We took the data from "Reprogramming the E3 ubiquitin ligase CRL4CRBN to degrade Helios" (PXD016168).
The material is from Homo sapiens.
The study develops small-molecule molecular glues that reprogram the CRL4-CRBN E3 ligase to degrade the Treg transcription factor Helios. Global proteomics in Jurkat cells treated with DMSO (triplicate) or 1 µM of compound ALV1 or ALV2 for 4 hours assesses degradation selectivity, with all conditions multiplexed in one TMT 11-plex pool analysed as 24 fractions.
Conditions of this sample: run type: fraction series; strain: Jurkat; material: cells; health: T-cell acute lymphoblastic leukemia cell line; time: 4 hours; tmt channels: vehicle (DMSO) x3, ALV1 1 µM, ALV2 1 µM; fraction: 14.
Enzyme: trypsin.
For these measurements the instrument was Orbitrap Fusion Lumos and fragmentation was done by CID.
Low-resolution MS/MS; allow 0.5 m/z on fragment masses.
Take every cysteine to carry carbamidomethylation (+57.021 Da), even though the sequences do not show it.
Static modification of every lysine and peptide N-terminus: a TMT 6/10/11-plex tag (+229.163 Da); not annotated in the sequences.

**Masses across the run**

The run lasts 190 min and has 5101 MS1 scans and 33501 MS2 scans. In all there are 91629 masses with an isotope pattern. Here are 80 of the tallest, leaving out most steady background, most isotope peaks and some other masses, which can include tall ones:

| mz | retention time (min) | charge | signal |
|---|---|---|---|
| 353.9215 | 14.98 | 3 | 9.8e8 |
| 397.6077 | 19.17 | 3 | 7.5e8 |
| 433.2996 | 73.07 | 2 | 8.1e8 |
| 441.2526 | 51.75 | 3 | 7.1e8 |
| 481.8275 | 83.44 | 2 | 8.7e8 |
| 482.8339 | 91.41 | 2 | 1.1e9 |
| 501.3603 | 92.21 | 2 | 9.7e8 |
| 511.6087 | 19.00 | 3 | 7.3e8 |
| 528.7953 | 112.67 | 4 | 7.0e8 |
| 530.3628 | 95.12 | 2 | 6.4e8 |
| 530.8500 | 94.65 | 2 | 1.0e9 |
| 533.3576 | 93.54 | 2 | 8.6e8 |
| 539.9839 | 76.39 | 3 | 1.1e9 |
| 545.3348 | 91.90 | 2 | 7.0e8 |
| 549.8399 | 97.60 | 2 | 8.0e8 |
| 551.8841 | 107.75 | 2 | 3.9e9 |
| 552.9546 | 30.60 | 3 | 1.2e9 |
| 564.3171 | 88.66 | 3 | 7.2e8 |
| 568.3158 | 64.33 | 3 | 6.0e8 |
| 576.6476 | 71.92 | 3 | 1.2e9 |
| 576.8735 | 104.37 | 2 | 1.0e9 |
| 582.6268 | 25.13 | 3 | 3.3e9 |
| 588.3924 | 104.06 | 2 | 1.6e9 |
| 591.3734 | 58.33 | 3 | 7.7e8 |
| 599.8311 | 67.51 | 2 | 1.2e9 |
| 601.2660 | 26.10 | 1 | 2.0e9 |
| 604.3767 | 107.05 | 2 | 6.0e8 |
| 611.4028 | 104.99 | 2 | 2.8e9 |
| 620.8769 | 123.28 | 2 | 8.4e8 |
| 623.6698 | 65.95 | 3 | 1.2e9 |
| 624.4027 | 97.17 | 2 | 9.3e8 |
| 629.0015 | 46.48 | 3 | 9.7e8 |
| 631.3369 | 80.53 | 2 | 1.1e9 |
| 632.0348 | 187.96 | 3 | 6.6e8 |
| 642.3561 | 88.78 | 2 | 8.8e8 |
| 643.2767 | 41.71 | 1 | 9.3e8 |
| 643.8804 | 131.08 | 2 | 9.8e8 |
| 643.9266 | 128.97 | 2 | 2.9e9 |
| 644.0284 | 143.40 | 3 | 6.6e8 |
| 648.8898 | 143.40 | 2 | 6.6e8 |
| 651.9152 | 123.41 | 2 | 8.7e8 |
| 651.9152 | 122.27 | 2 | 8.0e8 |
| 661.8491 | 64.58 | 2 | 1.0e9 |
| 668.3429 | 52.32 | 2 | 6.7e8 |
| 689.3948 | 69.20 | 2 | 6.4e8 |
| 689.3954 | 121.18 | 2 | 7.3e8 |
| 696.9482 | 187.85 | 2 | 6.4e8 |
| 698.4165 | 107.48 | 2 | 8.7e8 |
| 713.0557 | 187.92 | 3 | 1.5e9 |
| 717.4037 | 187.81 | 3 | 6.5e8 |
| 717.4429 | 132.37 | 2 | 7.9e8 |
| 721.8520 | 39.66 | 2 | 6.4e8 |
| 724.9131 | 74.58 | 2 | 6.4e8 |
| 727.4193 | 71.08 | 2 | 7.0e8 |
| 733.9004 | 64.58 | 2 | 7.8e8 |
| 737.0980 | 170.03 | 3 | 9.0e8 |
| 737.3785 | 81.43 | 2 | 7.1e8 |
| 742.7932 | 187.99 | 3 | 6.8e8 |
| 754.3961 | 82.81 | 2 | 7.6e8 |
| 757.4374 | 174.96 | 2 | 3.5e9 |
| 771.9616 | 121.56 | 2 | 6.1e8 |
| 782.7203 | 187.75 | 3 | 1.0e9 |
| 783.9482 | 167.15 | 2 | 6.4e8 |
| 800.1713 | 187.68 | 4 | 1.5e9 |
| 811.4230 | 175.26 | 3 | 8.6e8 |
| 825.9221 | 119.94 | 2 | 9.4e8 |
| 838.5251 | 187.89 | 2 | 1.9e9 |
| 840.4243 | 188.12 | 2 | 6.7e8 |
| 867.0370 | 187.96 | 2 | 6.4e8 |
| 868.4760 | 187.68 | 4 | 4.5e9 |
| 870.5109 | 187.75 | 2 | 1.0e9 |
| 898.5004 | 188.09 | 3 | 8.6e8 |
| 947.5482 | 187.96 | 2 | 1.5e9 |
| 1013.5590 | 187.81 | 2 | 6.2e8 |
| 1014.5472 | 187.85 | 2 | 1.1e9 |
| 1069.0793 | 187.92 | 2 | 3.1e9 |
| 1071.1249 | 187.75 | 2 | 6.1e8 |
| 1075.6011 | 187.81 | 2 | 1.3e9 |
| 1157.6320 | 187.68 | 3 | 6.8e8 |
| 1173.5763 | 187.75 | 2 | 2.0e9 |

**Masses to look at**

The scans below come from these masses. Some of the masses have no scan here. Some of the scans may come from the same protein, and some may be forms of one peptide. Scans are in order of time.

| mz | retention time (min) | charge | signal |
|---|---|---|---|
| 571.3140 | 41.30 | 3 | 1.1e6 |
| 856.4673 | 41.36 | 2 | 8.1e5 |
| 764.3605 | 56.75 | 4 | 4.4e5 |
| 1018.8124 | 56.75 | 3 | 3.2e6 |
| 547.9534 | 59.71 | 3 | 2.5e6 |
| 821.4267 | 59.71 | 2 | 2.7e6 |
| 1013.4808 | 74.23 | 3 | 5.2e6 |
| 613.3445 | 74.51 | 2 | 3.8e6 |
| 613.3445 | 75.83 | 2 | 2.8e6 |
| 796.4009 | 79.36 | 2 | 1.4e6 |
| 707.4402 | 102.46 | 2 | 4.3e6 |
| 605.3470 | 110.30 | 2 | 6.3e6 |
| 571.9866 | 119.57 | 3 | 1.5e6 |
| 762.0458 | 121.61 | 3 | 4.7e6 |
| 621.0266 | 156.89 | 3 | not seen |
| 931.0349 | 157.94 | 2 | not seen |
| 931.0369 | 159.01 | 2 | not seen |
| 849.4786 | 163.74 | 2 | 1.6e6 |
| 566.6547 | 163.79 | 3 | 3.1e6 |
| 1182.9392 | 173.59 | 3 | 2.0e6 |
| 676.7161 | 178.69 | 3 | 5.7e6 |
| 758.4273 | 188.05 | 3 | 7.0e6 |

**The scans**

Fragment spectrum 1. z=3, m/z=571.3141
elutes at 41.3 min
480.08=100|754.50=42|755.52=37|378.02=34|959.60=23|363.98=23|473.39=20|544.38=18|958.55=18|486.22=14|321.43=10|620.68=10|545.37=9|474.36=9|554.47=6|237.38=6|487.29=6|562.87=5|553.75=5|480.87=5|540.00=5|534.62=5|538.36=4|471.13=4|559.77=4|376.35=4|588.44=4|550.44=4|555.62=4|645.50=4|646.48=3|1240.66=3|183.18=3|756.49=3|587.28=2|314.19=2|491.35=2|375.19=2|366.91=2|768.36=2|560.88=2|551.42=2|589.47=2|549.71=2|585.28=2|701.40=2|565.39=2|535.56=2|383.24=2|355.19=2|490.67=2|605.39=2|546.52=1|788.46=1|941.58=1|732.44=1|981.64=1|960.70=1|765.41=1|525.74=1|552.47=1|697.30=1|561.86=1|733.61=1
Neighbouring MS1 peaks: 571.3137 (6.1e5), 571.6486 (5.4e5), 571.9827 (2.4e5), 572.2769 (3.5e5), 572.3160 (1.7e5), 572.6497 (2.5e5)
Leading candidate: EGQPIPESGDPK, probability 99%
Explained peaks: 237.38 y2²⁺, 321.43 b4²⁺, 376.35 y1, 378.02 b5²⁺, 473.39 y2, 474.36 y2 isotope, 480.08 y7²⁺, 534.62 b8²⁺, 544.38 b3, 553.75 b9-H2O²⁺, 562.87 b9²⁺, 588.44 y3, 589.47 y3 isotope, 620.68 b10²⁺, 645.50 y4, 754.50 b5, 958.55 y7

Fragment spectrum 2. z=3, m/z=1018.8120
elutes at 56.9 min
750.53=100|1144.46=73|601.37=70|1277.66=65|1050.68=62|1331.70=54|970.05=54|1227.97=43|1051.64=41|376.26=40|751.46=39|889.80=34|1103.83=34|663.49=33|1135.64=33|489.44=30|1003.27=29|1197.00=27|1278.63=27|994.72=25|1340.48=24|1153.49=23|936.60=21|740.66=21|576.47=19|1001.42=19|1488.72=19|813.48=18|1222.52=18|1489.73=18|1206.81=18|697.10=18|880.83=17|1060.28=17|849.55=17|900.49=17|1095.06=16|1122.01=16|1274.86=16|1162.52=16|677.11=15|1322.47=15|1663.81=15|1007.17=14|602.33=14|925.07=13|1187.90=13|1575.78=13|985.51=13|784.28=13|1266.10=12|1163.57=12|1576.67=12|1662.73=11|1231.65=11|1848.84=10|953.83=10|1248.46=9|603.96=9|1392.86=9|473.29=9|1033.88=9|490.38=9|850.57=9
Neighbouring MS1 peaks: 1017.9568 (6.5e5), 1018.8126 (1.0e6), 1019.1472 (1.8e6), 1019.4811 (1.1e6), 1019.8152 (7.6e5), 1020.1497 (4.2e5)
Leading candidate: DQQPDSDM(+15.99)DPNSSGEGVNSVSSSIK, probability 99%
Explained peaks: 376.26 y1, 473.29 b2, 489.44 y2, 490.38 y2 isotope, 576.47 y3, 601.37 b3, 602.33 b3 isotope, 603.96 y10²⁺, 663.49 y4, 697.10 y12²⁺, 740.66 y13²⁺, 750.53 y5, 751.46 y5 isotope, 784.28 y14²⁺, 813.48 b5, 849.55 y6, 850.57 y6 isotope, 889.80 y16²⁺, 900.49 b6, 925.07 b15²⁺, 936.60 y7, 953.83 b16²⁺, 1003.27 b17²⁺, 1050.68 y8, 1051.64 y8 isotope, 1060.28 b18²⁺, 1103.83 b19²⁺, 1122.01 y20²⁺, 1144.46 b8-H2O or b20-H2O²⁺, 1153.49 b20²⁺, 1162.52 b8, 1163.57 b8 isotope, 1197.00 b21²⁺, 1206.81 y10, 1227.97 y22²⁺, 1277.66 b9, 1278.63 b9 isotope, 1340.48 b24²⁺, 1392.86 y12, 1488.72 b11, 1489.73 b11 isotope, 1575.78 b12, 1576.67 b12 isotope, 1662.73 b13, 1848.84 b15

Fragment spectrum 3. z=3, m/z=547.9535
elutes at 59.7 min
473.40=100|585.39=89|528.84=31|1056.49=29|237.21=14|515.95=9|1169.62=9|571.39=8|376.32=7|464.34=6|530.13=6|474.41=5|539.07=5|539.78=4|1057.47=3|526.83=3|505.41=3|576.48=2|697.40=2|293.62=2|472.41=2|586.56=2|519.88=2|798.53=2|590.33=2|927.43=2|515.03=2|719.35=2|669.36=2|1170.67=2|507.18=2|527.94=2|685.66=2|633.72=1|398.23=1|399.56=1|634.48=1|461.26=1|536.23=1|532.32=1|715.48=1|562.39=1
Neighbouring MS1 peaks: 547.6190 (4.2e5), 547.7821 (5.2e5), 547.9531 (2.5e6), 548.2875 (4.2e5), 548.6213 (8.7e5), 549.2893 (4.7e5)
Leading candidate: EYM(+15.99)EEEIPK, probability 99%
Explained peaks: 237.21 y2²⁺, 376.32 y1, 464.34 b5²⁺, 473.40 y2, 474.41 y2 isotope, 528.84 b6²⁺, 576.48 b7-H2O²⁺, 585.39 b7²⁺, 927.43 b5, 1056.49 b6, 1057.47 b6 isotope, 1169.62 b7, 1170.67 b7 isotope

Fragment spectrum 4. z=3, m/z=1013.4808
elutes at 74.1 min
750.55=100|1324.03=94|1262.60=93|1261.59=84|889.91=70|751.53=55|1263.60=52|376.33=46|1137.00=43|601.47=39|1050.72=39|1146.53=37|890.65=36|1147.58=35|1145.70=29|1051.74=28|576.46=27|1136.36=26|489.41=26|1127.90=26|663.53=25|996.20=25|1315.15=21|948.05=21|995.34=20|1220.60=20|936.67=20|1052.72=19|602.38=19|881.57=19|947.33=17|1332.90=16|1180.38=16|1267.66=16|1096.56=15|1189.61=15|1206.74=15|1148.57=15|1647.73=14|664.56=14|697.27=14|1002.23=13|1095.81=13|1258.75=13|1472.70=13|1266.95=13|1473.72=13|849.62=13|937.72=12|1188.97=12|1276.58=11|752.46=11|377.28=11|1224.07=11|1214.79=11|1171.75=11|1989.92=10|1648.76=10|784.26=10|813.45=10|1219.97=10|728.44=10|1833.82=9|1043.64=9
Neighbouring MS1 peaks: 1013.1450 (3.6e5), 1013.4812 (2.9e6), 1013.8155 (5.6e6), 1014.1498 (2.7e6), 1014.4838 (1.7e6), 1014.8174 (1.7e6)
Against scan 2, this peptide measures about 15.99 Da lighter. Shared peaks include scan 2's y5, y6, y7, y8, y10, y12²⁺, y14²⁺ and y16²⁺. Moved by the same mass, divided by the ion's charge: that scan's b8 to 1146.53, b9 to 1261.59, b11 to 1472.70, b17²⁺ to 995.34, b19²⁺ to 1095.81.
Leading candidate: DQQPDSDMDPNSSGEGVNSVSSSIK, probability 99%
Explained peaks: 376.33 y1, 377.28 y1 isotope, 489.41 y2, 576.46 y3, 601.47 b3, 602.38 b3 isotope, 663.53 y4, 664.56 y4 isotope, 697.27 y12²⁺, 750.55 y5, 751.53 y5 isotope, 784.26 y14²⁺, 813.45 b5, 849.62 y6, 889.91 y16²⁺, 936.67 y7, 937.72 y7 isotope, 947.33 y17²⁺, 995.34 b17²⁺, 1050.72 y8, 1051.74 y8 isotope, 1095.81 b19²⁺, 1146.53 b8, 1188.97 b21²⁺, 1206.74 y10, 1219.97 y22²⁺, 1261.59 b9, 1472.70 b11, 1473.72 b11 isotope

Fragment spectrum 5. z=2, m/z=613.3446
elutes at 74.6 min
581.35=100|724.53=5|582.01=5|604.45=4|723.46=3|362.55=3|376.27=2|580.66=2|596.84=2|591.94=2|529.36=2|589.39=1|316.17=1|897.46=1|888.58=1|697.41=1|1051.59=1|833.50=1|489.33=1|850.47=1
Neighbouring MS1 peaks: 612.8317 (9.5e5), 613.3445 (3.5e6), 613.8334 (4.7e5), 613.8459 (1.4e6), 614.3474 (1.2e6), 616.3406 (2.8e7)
Leading candidate: VAELM(+15.99)VYR, probability 90%
Explained peaks: 529.36 b3, 604.45 parent-H2O²⁺, 888.58 b6, 1051.59 b7

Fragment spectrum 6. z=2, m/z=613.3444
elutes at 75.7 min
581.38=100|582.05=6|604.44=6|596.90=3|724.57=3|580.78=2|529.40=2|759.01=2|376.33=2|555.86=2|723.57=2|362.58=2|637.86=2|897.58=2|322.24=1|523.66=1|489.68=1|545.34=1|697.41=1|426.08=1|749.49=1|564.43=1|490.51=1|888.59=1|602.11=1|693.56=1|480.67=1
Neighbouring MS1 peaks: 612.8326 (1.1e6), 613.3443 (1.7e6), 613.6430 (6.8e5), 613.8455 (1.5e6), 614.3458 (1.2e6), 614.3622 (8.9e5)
Leading candidate: VAELM(+15.99)VYR, probability 90%
Explained peaks: 529.40 b3, 604.44 parent-H2O²⁺

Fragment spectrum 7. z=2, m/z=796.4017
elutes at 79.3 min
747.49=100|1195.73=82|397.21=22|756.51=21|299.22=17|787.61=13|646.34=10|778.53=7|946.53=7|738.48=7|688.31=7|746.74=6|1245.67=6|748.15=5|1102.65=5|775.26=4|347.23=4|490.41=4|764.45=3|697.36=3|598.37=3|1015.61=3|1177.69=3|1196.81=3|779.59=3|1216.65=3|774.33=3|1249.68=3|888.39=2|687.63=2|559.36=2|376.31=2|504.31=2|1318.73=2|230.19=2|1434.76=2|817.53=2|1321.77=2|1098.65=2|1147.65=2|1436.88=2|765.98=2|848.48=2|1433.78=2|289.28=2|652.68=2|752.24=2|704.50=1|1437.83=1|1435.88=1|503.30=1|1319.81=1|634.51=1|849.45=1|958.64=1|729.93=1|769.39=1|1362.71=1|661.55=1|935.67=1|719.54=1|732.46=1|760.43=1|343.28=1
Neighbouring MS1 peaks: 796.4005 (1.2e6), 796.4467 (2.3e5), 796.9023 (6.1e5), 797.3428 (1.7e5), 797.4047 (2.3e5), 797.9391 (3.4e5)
Leading candidate: S(+79.97)PPLLESPDATR, probability 99%
Explained peaks: 347.23 y3, 397.21 b1, 559.36 y5, 598.37 y11²⁺, 646.34 y6, 719.54 b5-H3PO4, 747.49 parent-H3PO4²⁺, 775.26 y7, 787.61 parent-H2O²⁺, 817.53 b5, 848.48 b6-H3PO4, 888.39 y8, 935.67 b7-H3PO4, 946.53 b6, 1015.61 b7-H2O, 1102.65 a8, 1147.65 b9-H3PO4, 1177.69 y11-H2O, 1195.73 y11, 1196.81 y11 isotope, 1245.67 b9, 1319.81 b11-H3PO4

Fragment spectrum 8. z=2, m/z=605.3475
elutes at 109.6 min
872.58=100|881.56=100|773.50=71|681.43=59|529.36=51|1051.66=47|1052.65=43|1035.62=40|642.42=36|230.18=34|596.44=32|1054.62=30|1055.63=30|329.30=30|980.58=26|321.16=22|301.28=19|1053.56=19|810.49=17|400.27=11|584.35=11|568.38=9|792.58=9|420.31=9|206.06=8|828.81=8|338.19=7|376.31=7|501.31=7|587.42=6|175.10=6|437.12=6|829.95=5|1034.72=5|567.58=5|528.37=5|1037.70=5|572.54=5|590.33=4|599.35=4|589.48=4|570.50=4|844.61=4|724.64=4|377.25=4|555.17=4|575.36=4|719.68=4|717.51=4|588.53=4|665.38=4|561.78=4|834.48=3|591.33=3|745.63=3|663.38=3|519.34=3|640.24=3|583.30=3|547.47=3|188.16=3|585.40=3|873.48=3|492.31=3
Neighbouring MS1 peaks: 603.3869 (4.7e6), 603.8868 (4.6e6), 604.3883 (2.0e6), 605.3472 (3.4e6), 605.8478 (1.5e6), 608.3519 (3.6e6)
Against scan 5, this peptide measures about 15.99 Da lighter. Shared peaks include that scan's b3. Moved by the same mass: that scan's b6 to 872.58, b7 to 1035.62.
Leading candidate: VAELMVYR, probability 99%
Explained peaks: 175.10 y1, 301.28 a1, 321.16 y2-NH3, 329.30 b1, 338.19 y2, 400.27 b2, 420.31 y3-NH3, 501.31 a3, 529.36 b3, 568.38 y4, 596.44 parent-H2O²⁺, 642.42 b4, 663.38 y5-H2O, 681.43 y5, 773.50 b5, 810.49 y6, 844.61 a6, 872.58 b6, 873.48 b6 isotope, 881.56 y7, 1035.62 b7

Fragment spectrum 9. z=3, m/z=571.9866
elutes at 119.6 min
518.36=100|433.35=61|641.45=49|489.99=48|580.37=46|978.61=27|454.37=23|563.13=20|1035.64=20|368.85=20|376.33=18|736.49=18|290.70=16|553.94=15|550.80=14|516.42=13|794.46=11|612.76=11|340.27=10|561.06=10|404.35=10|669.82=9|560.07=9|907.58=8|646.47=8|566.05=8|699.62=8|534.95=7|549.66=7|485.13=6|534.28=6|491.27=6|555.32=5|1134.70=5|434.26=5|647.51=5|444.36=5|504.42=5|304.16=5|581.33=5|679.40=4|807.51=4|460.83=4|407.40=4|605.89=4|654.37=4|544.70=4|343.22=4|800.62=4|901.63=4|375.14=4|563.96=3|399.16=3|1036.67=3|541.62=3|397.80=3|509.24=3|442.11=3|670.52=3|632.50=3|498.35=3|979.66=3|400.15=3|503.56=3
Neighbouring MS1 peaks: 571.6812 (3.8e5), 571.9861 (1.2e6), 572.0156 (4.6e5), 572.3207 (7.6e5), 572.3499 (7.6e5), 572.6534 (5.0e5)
Leading candidate: CYLQLAGVM(+15.99)GK, probability 99%
Explained peaks: 290.70 y3²⁺, 340.27 y4²⁺, 368.85 y5²⁺, 376.33 y1, 404.35 y6²⁺, 433.35 y2, 434.26 y2 isotope, 454.37 b5²⁺, 460.83 y7²⁺, 489.99 b6²⁺, 518.36 b7²⁺, 580.37 y3, 641.45 b9²⁺, 669.82 b10²⁺, 679.40 y4, 736.49 y5, 794.46 b4, 807.51 y6, 907.58 b5, 978.61 b6, 979.66 b6 isotope, 1035.64 b7, 1036.67 b7 isotope, 1134.70 b8

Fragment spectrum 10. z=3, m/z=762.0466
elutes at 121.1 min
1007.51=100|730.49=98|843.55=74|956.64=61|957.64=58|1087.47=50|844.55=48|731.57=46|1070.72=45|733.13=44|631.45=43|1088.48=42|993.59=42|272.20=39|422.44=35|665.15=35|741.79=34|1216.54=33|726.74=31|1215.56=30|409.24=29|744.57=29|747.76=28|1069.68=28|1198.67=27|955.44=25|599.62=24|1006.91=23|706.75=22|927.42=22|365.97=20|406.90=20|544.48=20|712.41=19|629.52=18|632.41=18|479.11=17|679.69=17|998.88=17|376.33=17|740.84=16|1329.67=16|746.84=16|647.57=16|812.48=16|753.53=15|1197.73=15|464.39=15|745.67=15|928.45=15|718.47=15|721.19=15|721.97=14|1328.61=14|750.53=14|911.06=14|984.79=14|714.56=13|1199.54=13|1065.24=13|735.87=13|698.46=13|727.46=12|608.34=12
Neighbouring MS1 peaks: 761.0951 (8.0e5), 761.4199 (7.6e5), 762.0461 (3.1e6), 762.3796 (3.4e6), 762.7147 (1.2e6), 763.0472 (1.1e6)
Leading candidate: CLQVLLLQCDCQDHPR, probability 99%
Explained peaks: 272.20 y2, 406.90 y6²⁺, 409.24 y3, 422.44 b5²⁺, 464.39 y7²⁺, 544.48 y8²⁺, 599.62 b8²⁺, 608.34 y9²⁺, 631.45 b3, 632.41 b3 isotope, 665.15 y10²⁺, 679.69 b9²⁺, 712.41 b4-H2O or y11-H2O²⁺, 730.49 b4, 731.57 b4 isotope, 812.48 y6, 843.55 b5, 844.55 b5 isotope, 927.42 y7, 928.45 y7 isotope, 956.64 b6, 1006.91 b14²⁺, 1069.68 b7, 1087.47 y8, 1088.48 y8 isotope, 1197.73 b8, 1215.56 y9, 1328.61 y10

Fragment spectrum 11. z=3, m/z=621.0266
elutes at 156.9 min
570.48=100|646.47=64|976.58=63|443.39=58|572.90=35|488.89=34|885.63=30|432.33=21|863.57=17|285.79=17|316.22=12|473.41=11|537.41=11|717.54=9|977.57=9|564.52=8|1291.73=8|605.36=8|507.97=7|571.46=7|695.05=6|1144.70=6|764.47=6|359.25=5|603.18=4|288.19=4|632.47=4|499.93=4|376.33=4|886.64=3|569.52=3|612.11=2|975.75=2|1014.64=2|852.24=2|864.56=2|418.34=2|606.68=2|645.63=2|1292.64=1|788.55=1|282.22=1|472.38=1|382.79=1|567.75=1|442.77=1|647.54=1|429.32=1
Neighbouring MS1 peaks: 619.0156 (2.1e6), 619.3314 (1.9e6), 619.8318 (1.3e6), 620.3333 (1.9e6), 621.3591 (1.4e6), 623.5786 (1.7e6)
Leading candidate: EYGANVLPAFPPK, probability 99%
Explained peaks: 285.79 y3²⁺, 359.25 b1, 376.33 y1, 432.33 b6²⁺, 443.39 y6²⁺, 473.41 y2, 488.89 b7²⁺, 499.93 y7²⁺, 537.41 b8²⁺, 570.48 y3, 571.46 y3 isotope, 572.90 b9²⁺, 632.47 b4-H2O, 646.47 b10²⁺, 695.05 b11²⁺, 717.54 y4, 764.47 b5, 788.55 y5, 863.57 b6, 864.56 b6 isotope, 885.63 y6, 886.64 y6 isotope, 976.58 b7, 977.57 b7 isotope, 1144.70 b9, 1291.73 b10, 1292.64 b10 isotope

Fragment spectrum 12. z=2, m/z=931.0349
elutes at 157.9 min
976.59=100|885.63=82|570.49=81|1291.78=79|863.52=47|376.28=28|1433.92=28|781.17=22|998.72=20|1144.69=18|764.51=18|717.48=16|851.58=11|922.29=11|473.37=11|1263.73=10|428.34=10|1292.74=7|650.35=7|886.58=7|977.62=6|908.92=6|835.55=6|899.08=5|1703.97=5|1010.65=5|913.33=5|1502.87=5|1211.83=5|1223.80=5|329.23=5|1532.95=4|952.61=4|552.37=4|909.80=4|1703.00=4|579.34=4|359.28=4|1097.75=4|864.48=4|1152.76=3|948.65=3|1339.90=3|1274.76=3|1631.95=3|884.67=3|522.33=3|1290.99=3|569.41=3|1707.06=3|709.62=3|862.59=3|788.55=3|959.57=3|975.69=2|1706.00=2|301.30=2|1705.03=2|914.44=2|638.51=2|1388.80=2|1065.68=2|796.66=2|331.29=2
Same neutral mass as scan 11, in a different charge state. Shared peaks include that scan's b9, b10, y1, y2, y3, y4, y5 and y6.
Leading candidate: EYGANVLPAFPPK, probability 99%
Explained peaks: 331.29 a1, 376.28 y1, 473.37 y2, 522.33 b2, 552.37 y3-H2O, 570.49 y3, 579.34 b3, 650.35 b4, 717.48 y4, 764.51 b5, 788.55 y5, 835.55 a6, 863.52 b6, 864.48 b6 isotope, 885.63 y6, 886.58 y6 isotope, 922.29 parent-H2O²⁺, 948.65 a7, 959.57 b7-NH3, 976.59 b7, 977.62 b7 isotope, 998.72 y7, 1097.75 y8, 1144.69 b9, 1211.83 y9, 1263.73 a10, 1274.76 b10-NH3, 1291.78 b10, 1292.74 b10 isotope, 1339.90 y11, 1388.80 b11, 1502.87 y12

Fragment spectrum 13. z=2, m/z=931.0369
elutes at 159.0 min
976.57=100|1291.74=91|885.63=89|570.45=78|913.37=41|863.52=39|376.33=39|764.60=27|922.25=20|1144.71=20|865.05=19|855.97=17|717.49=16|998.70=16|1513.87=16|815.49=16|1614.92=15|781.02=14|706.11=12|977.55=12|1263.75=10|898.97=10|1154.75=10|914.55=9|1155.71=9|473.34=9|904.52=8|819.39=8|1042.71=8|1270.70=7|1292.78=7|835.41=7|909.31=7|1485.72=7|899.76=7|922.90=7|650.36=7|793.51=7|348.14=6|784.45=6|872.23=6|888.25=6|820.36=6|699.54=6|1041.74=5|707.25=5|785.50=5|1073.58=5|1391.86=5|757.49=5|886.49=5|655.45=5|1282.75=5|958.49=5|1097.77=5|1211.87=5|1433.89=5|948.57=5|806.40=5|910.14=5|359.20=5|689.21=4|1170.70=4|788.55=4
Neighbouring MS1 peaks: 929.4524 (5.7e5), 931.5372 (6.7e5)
The same neutral mass as scan 11, at another charge, but 2 min later. Shared peaks include scan 11's b9, b10, y1, y2, y3, y4, y5 and y6.
Leading candidate: EYGANVLPAFPPK, probability 99%
Explained peaks: 359.20 b1, 376.33 y1, 473.34 y2, 570.45 y3, 650.36 b4, 699.54 y4-H2O, 717.49 y4, 764.60 b5, 788.55 y5, 863.52 b6, 885.63 y6, 886.49 y6 isotope, 922.25 parent-H2O²⁺, 948.57 a7, 958.49 b7-H2O, 976.57 b7, 977.55 b7 isotope, 998.70 y7, 1073.58 b8, 1097.77 y8, 1144.71 b9, 1211.87 y9, 1263.75 a10, 1282.75 y10, 1291.74 b10, 1292.78 b10 isotope, 1485.72 b12

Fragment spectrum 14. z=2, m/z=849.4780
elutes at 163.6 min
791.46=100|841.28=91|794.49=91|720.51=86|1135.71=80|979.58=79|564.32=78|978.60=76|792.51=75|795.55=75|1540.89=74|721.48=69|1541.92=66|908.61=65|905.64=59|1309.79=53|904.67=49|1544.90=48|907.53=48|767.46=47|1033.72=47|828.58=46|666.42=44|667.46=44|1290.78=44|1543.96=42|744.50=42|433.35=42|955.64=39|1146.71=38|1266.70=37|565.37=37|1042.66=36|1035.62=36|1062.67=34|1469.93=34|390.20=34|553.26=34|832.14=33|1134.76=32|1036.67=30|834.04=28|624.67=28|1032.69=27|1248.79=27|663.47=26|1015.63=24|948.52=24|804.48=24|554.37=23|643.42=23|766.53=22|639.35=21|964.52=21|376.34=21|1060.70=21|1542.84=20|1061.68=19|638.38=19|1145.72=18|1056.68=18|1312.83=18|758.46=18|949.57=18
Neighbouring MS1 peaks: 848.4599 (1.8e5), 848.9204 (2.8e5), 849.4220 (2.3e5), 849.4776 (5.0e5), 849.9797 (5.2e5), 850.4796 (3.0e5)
Relative to scan 9, this peptide measures about 16.00 Da lighter. Recurring here: scan 9's b4, b5, b6, b7, b8, y1 and y2. Shifted by that mass: scan 9's y3 to 564.32, y4 to 663.47, y5 to 720.51, y6 to 791.46.
Leading candidate: CYLQLAGVMGK, probability 99%
Explained peaks: 376.34 y1, 390.20 b1, 433.35 y2, 553.26 b2, 564.32 y3, 565.37 y3 isotope, 638.38 a3, 663.47 y4, 666.42 b3, 720.51 y5, 766.53 a4, 791.46 y6, 794.49 b4, 904.67 y7, 907.53 b5, 978.60 b6, 1015.63 y8-NH3, 1032.69 y8, 1035.62 b7, 1036.67 b7 isotope, 1134.76 b8, 1145.72 y9, 1248.79 b9-NH3

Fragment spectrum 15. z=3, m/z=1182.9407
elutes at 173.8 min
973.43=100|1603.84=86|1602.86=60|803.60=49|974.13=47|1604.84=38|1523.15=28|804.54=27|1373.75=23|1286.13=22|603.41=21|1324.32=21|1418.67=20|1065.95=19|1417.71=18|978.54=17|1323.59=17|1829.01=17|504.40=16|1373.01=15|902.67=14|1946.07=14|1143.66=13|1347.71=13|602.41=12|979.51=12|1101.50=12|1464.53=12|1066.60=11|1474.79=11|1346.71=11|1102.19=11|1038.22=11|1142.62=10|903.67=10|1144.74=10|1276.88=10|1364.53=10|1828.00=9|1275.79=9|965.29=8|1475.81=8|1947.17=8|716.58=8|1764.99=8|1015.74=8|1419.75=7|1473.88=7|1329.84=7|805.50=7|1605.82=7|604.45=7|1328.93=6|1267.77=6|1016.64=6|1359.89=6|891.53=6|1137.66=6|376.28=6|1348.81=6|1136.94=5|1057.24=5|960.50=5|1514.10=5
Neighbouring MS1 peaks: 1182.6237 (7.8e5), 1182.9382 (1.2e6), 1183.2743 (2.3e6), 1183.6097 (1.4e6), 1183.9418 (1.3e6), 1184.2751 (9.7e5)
Leading candidate: TQEDTSSPLSAAGQPENMDSQQLVSLVQK, probability 99%
Explained peaks: 376.28 y1, 504.40 y2, 603.41 y3, 604.45 y3 isotope, 716.58 y4, 803.60 y5, 891.53 b6, 902.67 y6, 960.50 b7-H2O, 973.43 y15²⁺, 978.54 b7, 979.51 b7 isotope, 1015.74 y7, 1065.95 y17²⁺, 1101.50 y18²⁺, 1136.94 y19²⁺, 1143.66 y8, 1144.74 y8 isotope, 1275.79 b10, 1323.59 b23²⁺, 1328.93 y23²⁺, 1329.84 b11-NH3, 1346.71 b11, 1373.01 b24²⁺, 1417.71 b12, 1418.67 b12 isotope, 1473.88 y11, 1474.79 b13, 1475.81 b13 isotope, 1602.86 b14, 1829.01 b16

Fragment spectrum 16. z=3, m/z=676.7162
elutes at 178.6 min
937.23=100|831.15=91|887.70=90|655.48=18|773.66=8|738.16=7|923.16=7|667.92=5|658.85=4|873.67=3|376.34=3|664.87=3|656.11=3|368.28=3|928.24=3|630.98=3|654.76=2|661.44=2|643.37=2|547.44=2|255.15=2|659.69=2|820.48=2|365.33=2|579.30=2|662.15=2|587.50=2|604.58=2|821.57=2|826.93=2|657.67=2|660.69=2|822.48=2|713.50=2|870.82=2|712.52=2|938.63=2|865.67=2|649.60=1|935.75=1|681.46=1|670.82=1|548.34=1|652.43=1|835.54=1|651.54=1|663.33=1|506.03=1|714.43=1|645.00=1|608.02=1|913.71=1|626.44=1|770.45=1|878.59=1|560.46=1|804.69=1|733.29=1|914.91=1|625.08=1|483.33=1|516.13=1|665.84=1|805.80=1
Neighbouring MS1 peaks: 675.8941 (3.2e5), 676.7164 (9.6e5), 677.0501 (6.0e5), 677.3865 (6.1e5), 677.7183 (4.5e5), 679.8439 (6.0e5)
Leading candidate: ETLRPLAYSTLADLVH, probability 99%
Explained peaks: 255.15 y2, 368.28 y3, 630.98 b9²⁺, 738.16 b11²⁺, 773.66 b12²⁺, 831.15 b13²⁺, 887.70 b14²⁺, 928.24 b15-H2O²⁺, 937.23 b15²⁺

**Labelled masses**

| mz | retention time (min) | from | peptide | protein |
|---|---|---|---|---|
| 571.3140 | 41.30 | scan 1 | EGQPIPESGDPK | SIPA1 |
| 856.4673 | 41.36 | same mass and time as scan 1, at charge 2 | EGQPIPESGDPK | SIPA1 |
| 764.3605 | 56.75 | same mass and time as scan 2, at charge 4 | DQQPDSDM(+15.99)DPNSSGEGVNSVSSSIK | TRRAP |
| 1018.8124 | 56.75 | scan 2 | DQQPDSDM(+15.99)DPNSSGEGVNSVSSSIK | TRRAP |
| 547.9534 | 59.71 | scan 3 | EYM(+15.99)EEEIPK | TRRAP |
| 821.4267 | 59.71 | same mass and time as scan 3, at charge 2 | EYM(+15.99)EEEIPK | TRRAP |
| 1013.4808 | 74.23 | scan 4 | DQQPDSDMDPNSSGEGVNSVSSSIK | TRRAP |
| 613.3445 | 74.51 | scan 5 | VAELM(+15.99)VYR | TTI1 |
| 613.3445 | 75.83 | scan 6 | VAELM(+15.99)VYR | TTI1 |
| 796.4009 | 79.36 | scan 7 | S(+79.97)PPLLESPDATR | SNX17 |
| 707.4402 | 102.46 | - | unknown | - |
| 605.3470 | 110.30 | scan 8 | VAELMVYR | TTI1 |
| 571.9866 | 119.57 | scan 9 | CYLQLAGVM(+15.99)GK | TRRAP |
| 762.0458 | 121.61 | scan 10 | CLQVLLLQCDCQDHPR | TTI1 |
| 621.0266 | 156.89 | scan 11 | EYGANVLPAFPPK | SNX17 |
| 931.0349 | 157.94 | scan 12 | EYGANVLPAFPPK | SNX17 |
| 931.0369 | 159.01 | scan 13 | EYGANVLPAFPPK | SNX17 |
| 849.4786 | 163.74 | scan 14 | CYLQLAGVMGK | TRRAP |
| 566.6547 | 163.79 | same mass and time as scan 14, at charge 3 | CYLQLAGVMGK | TRRAP |
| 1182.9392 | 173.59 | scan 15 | TQEDTSSPLSAAGQPENMDSQQLVSLVQK | TRRAP |
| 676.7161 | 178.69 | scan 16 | ETLRPLAYSTLADLVH | TRRAP |
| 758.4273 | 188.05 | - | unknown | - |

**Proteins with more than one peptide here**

- Scans 2, 3, 4, 9, 14, 15 and 16: 5 peptides of Transformation/transcription domain-associated protein (TRRAP, Q9Y4A5). These scans cover residues 369-384, 1734-1742, 2023-2047, 3085-3095 and 3785-3813 of its 3859 residues.
- Scans 5, 6, 8 and 10: 2 peptides of TELO2-interacting protein 1 homolog (TTI1, O43156). These scans cover residues 177-192 and 268-275 of its 1089 residues.
- Scans 7, 11, 12 and 13: 2 peptides of Sorting nexin-17 (SNX17, Q15036). These scans cover residues 50-62 and 415-426 of its 470 residues.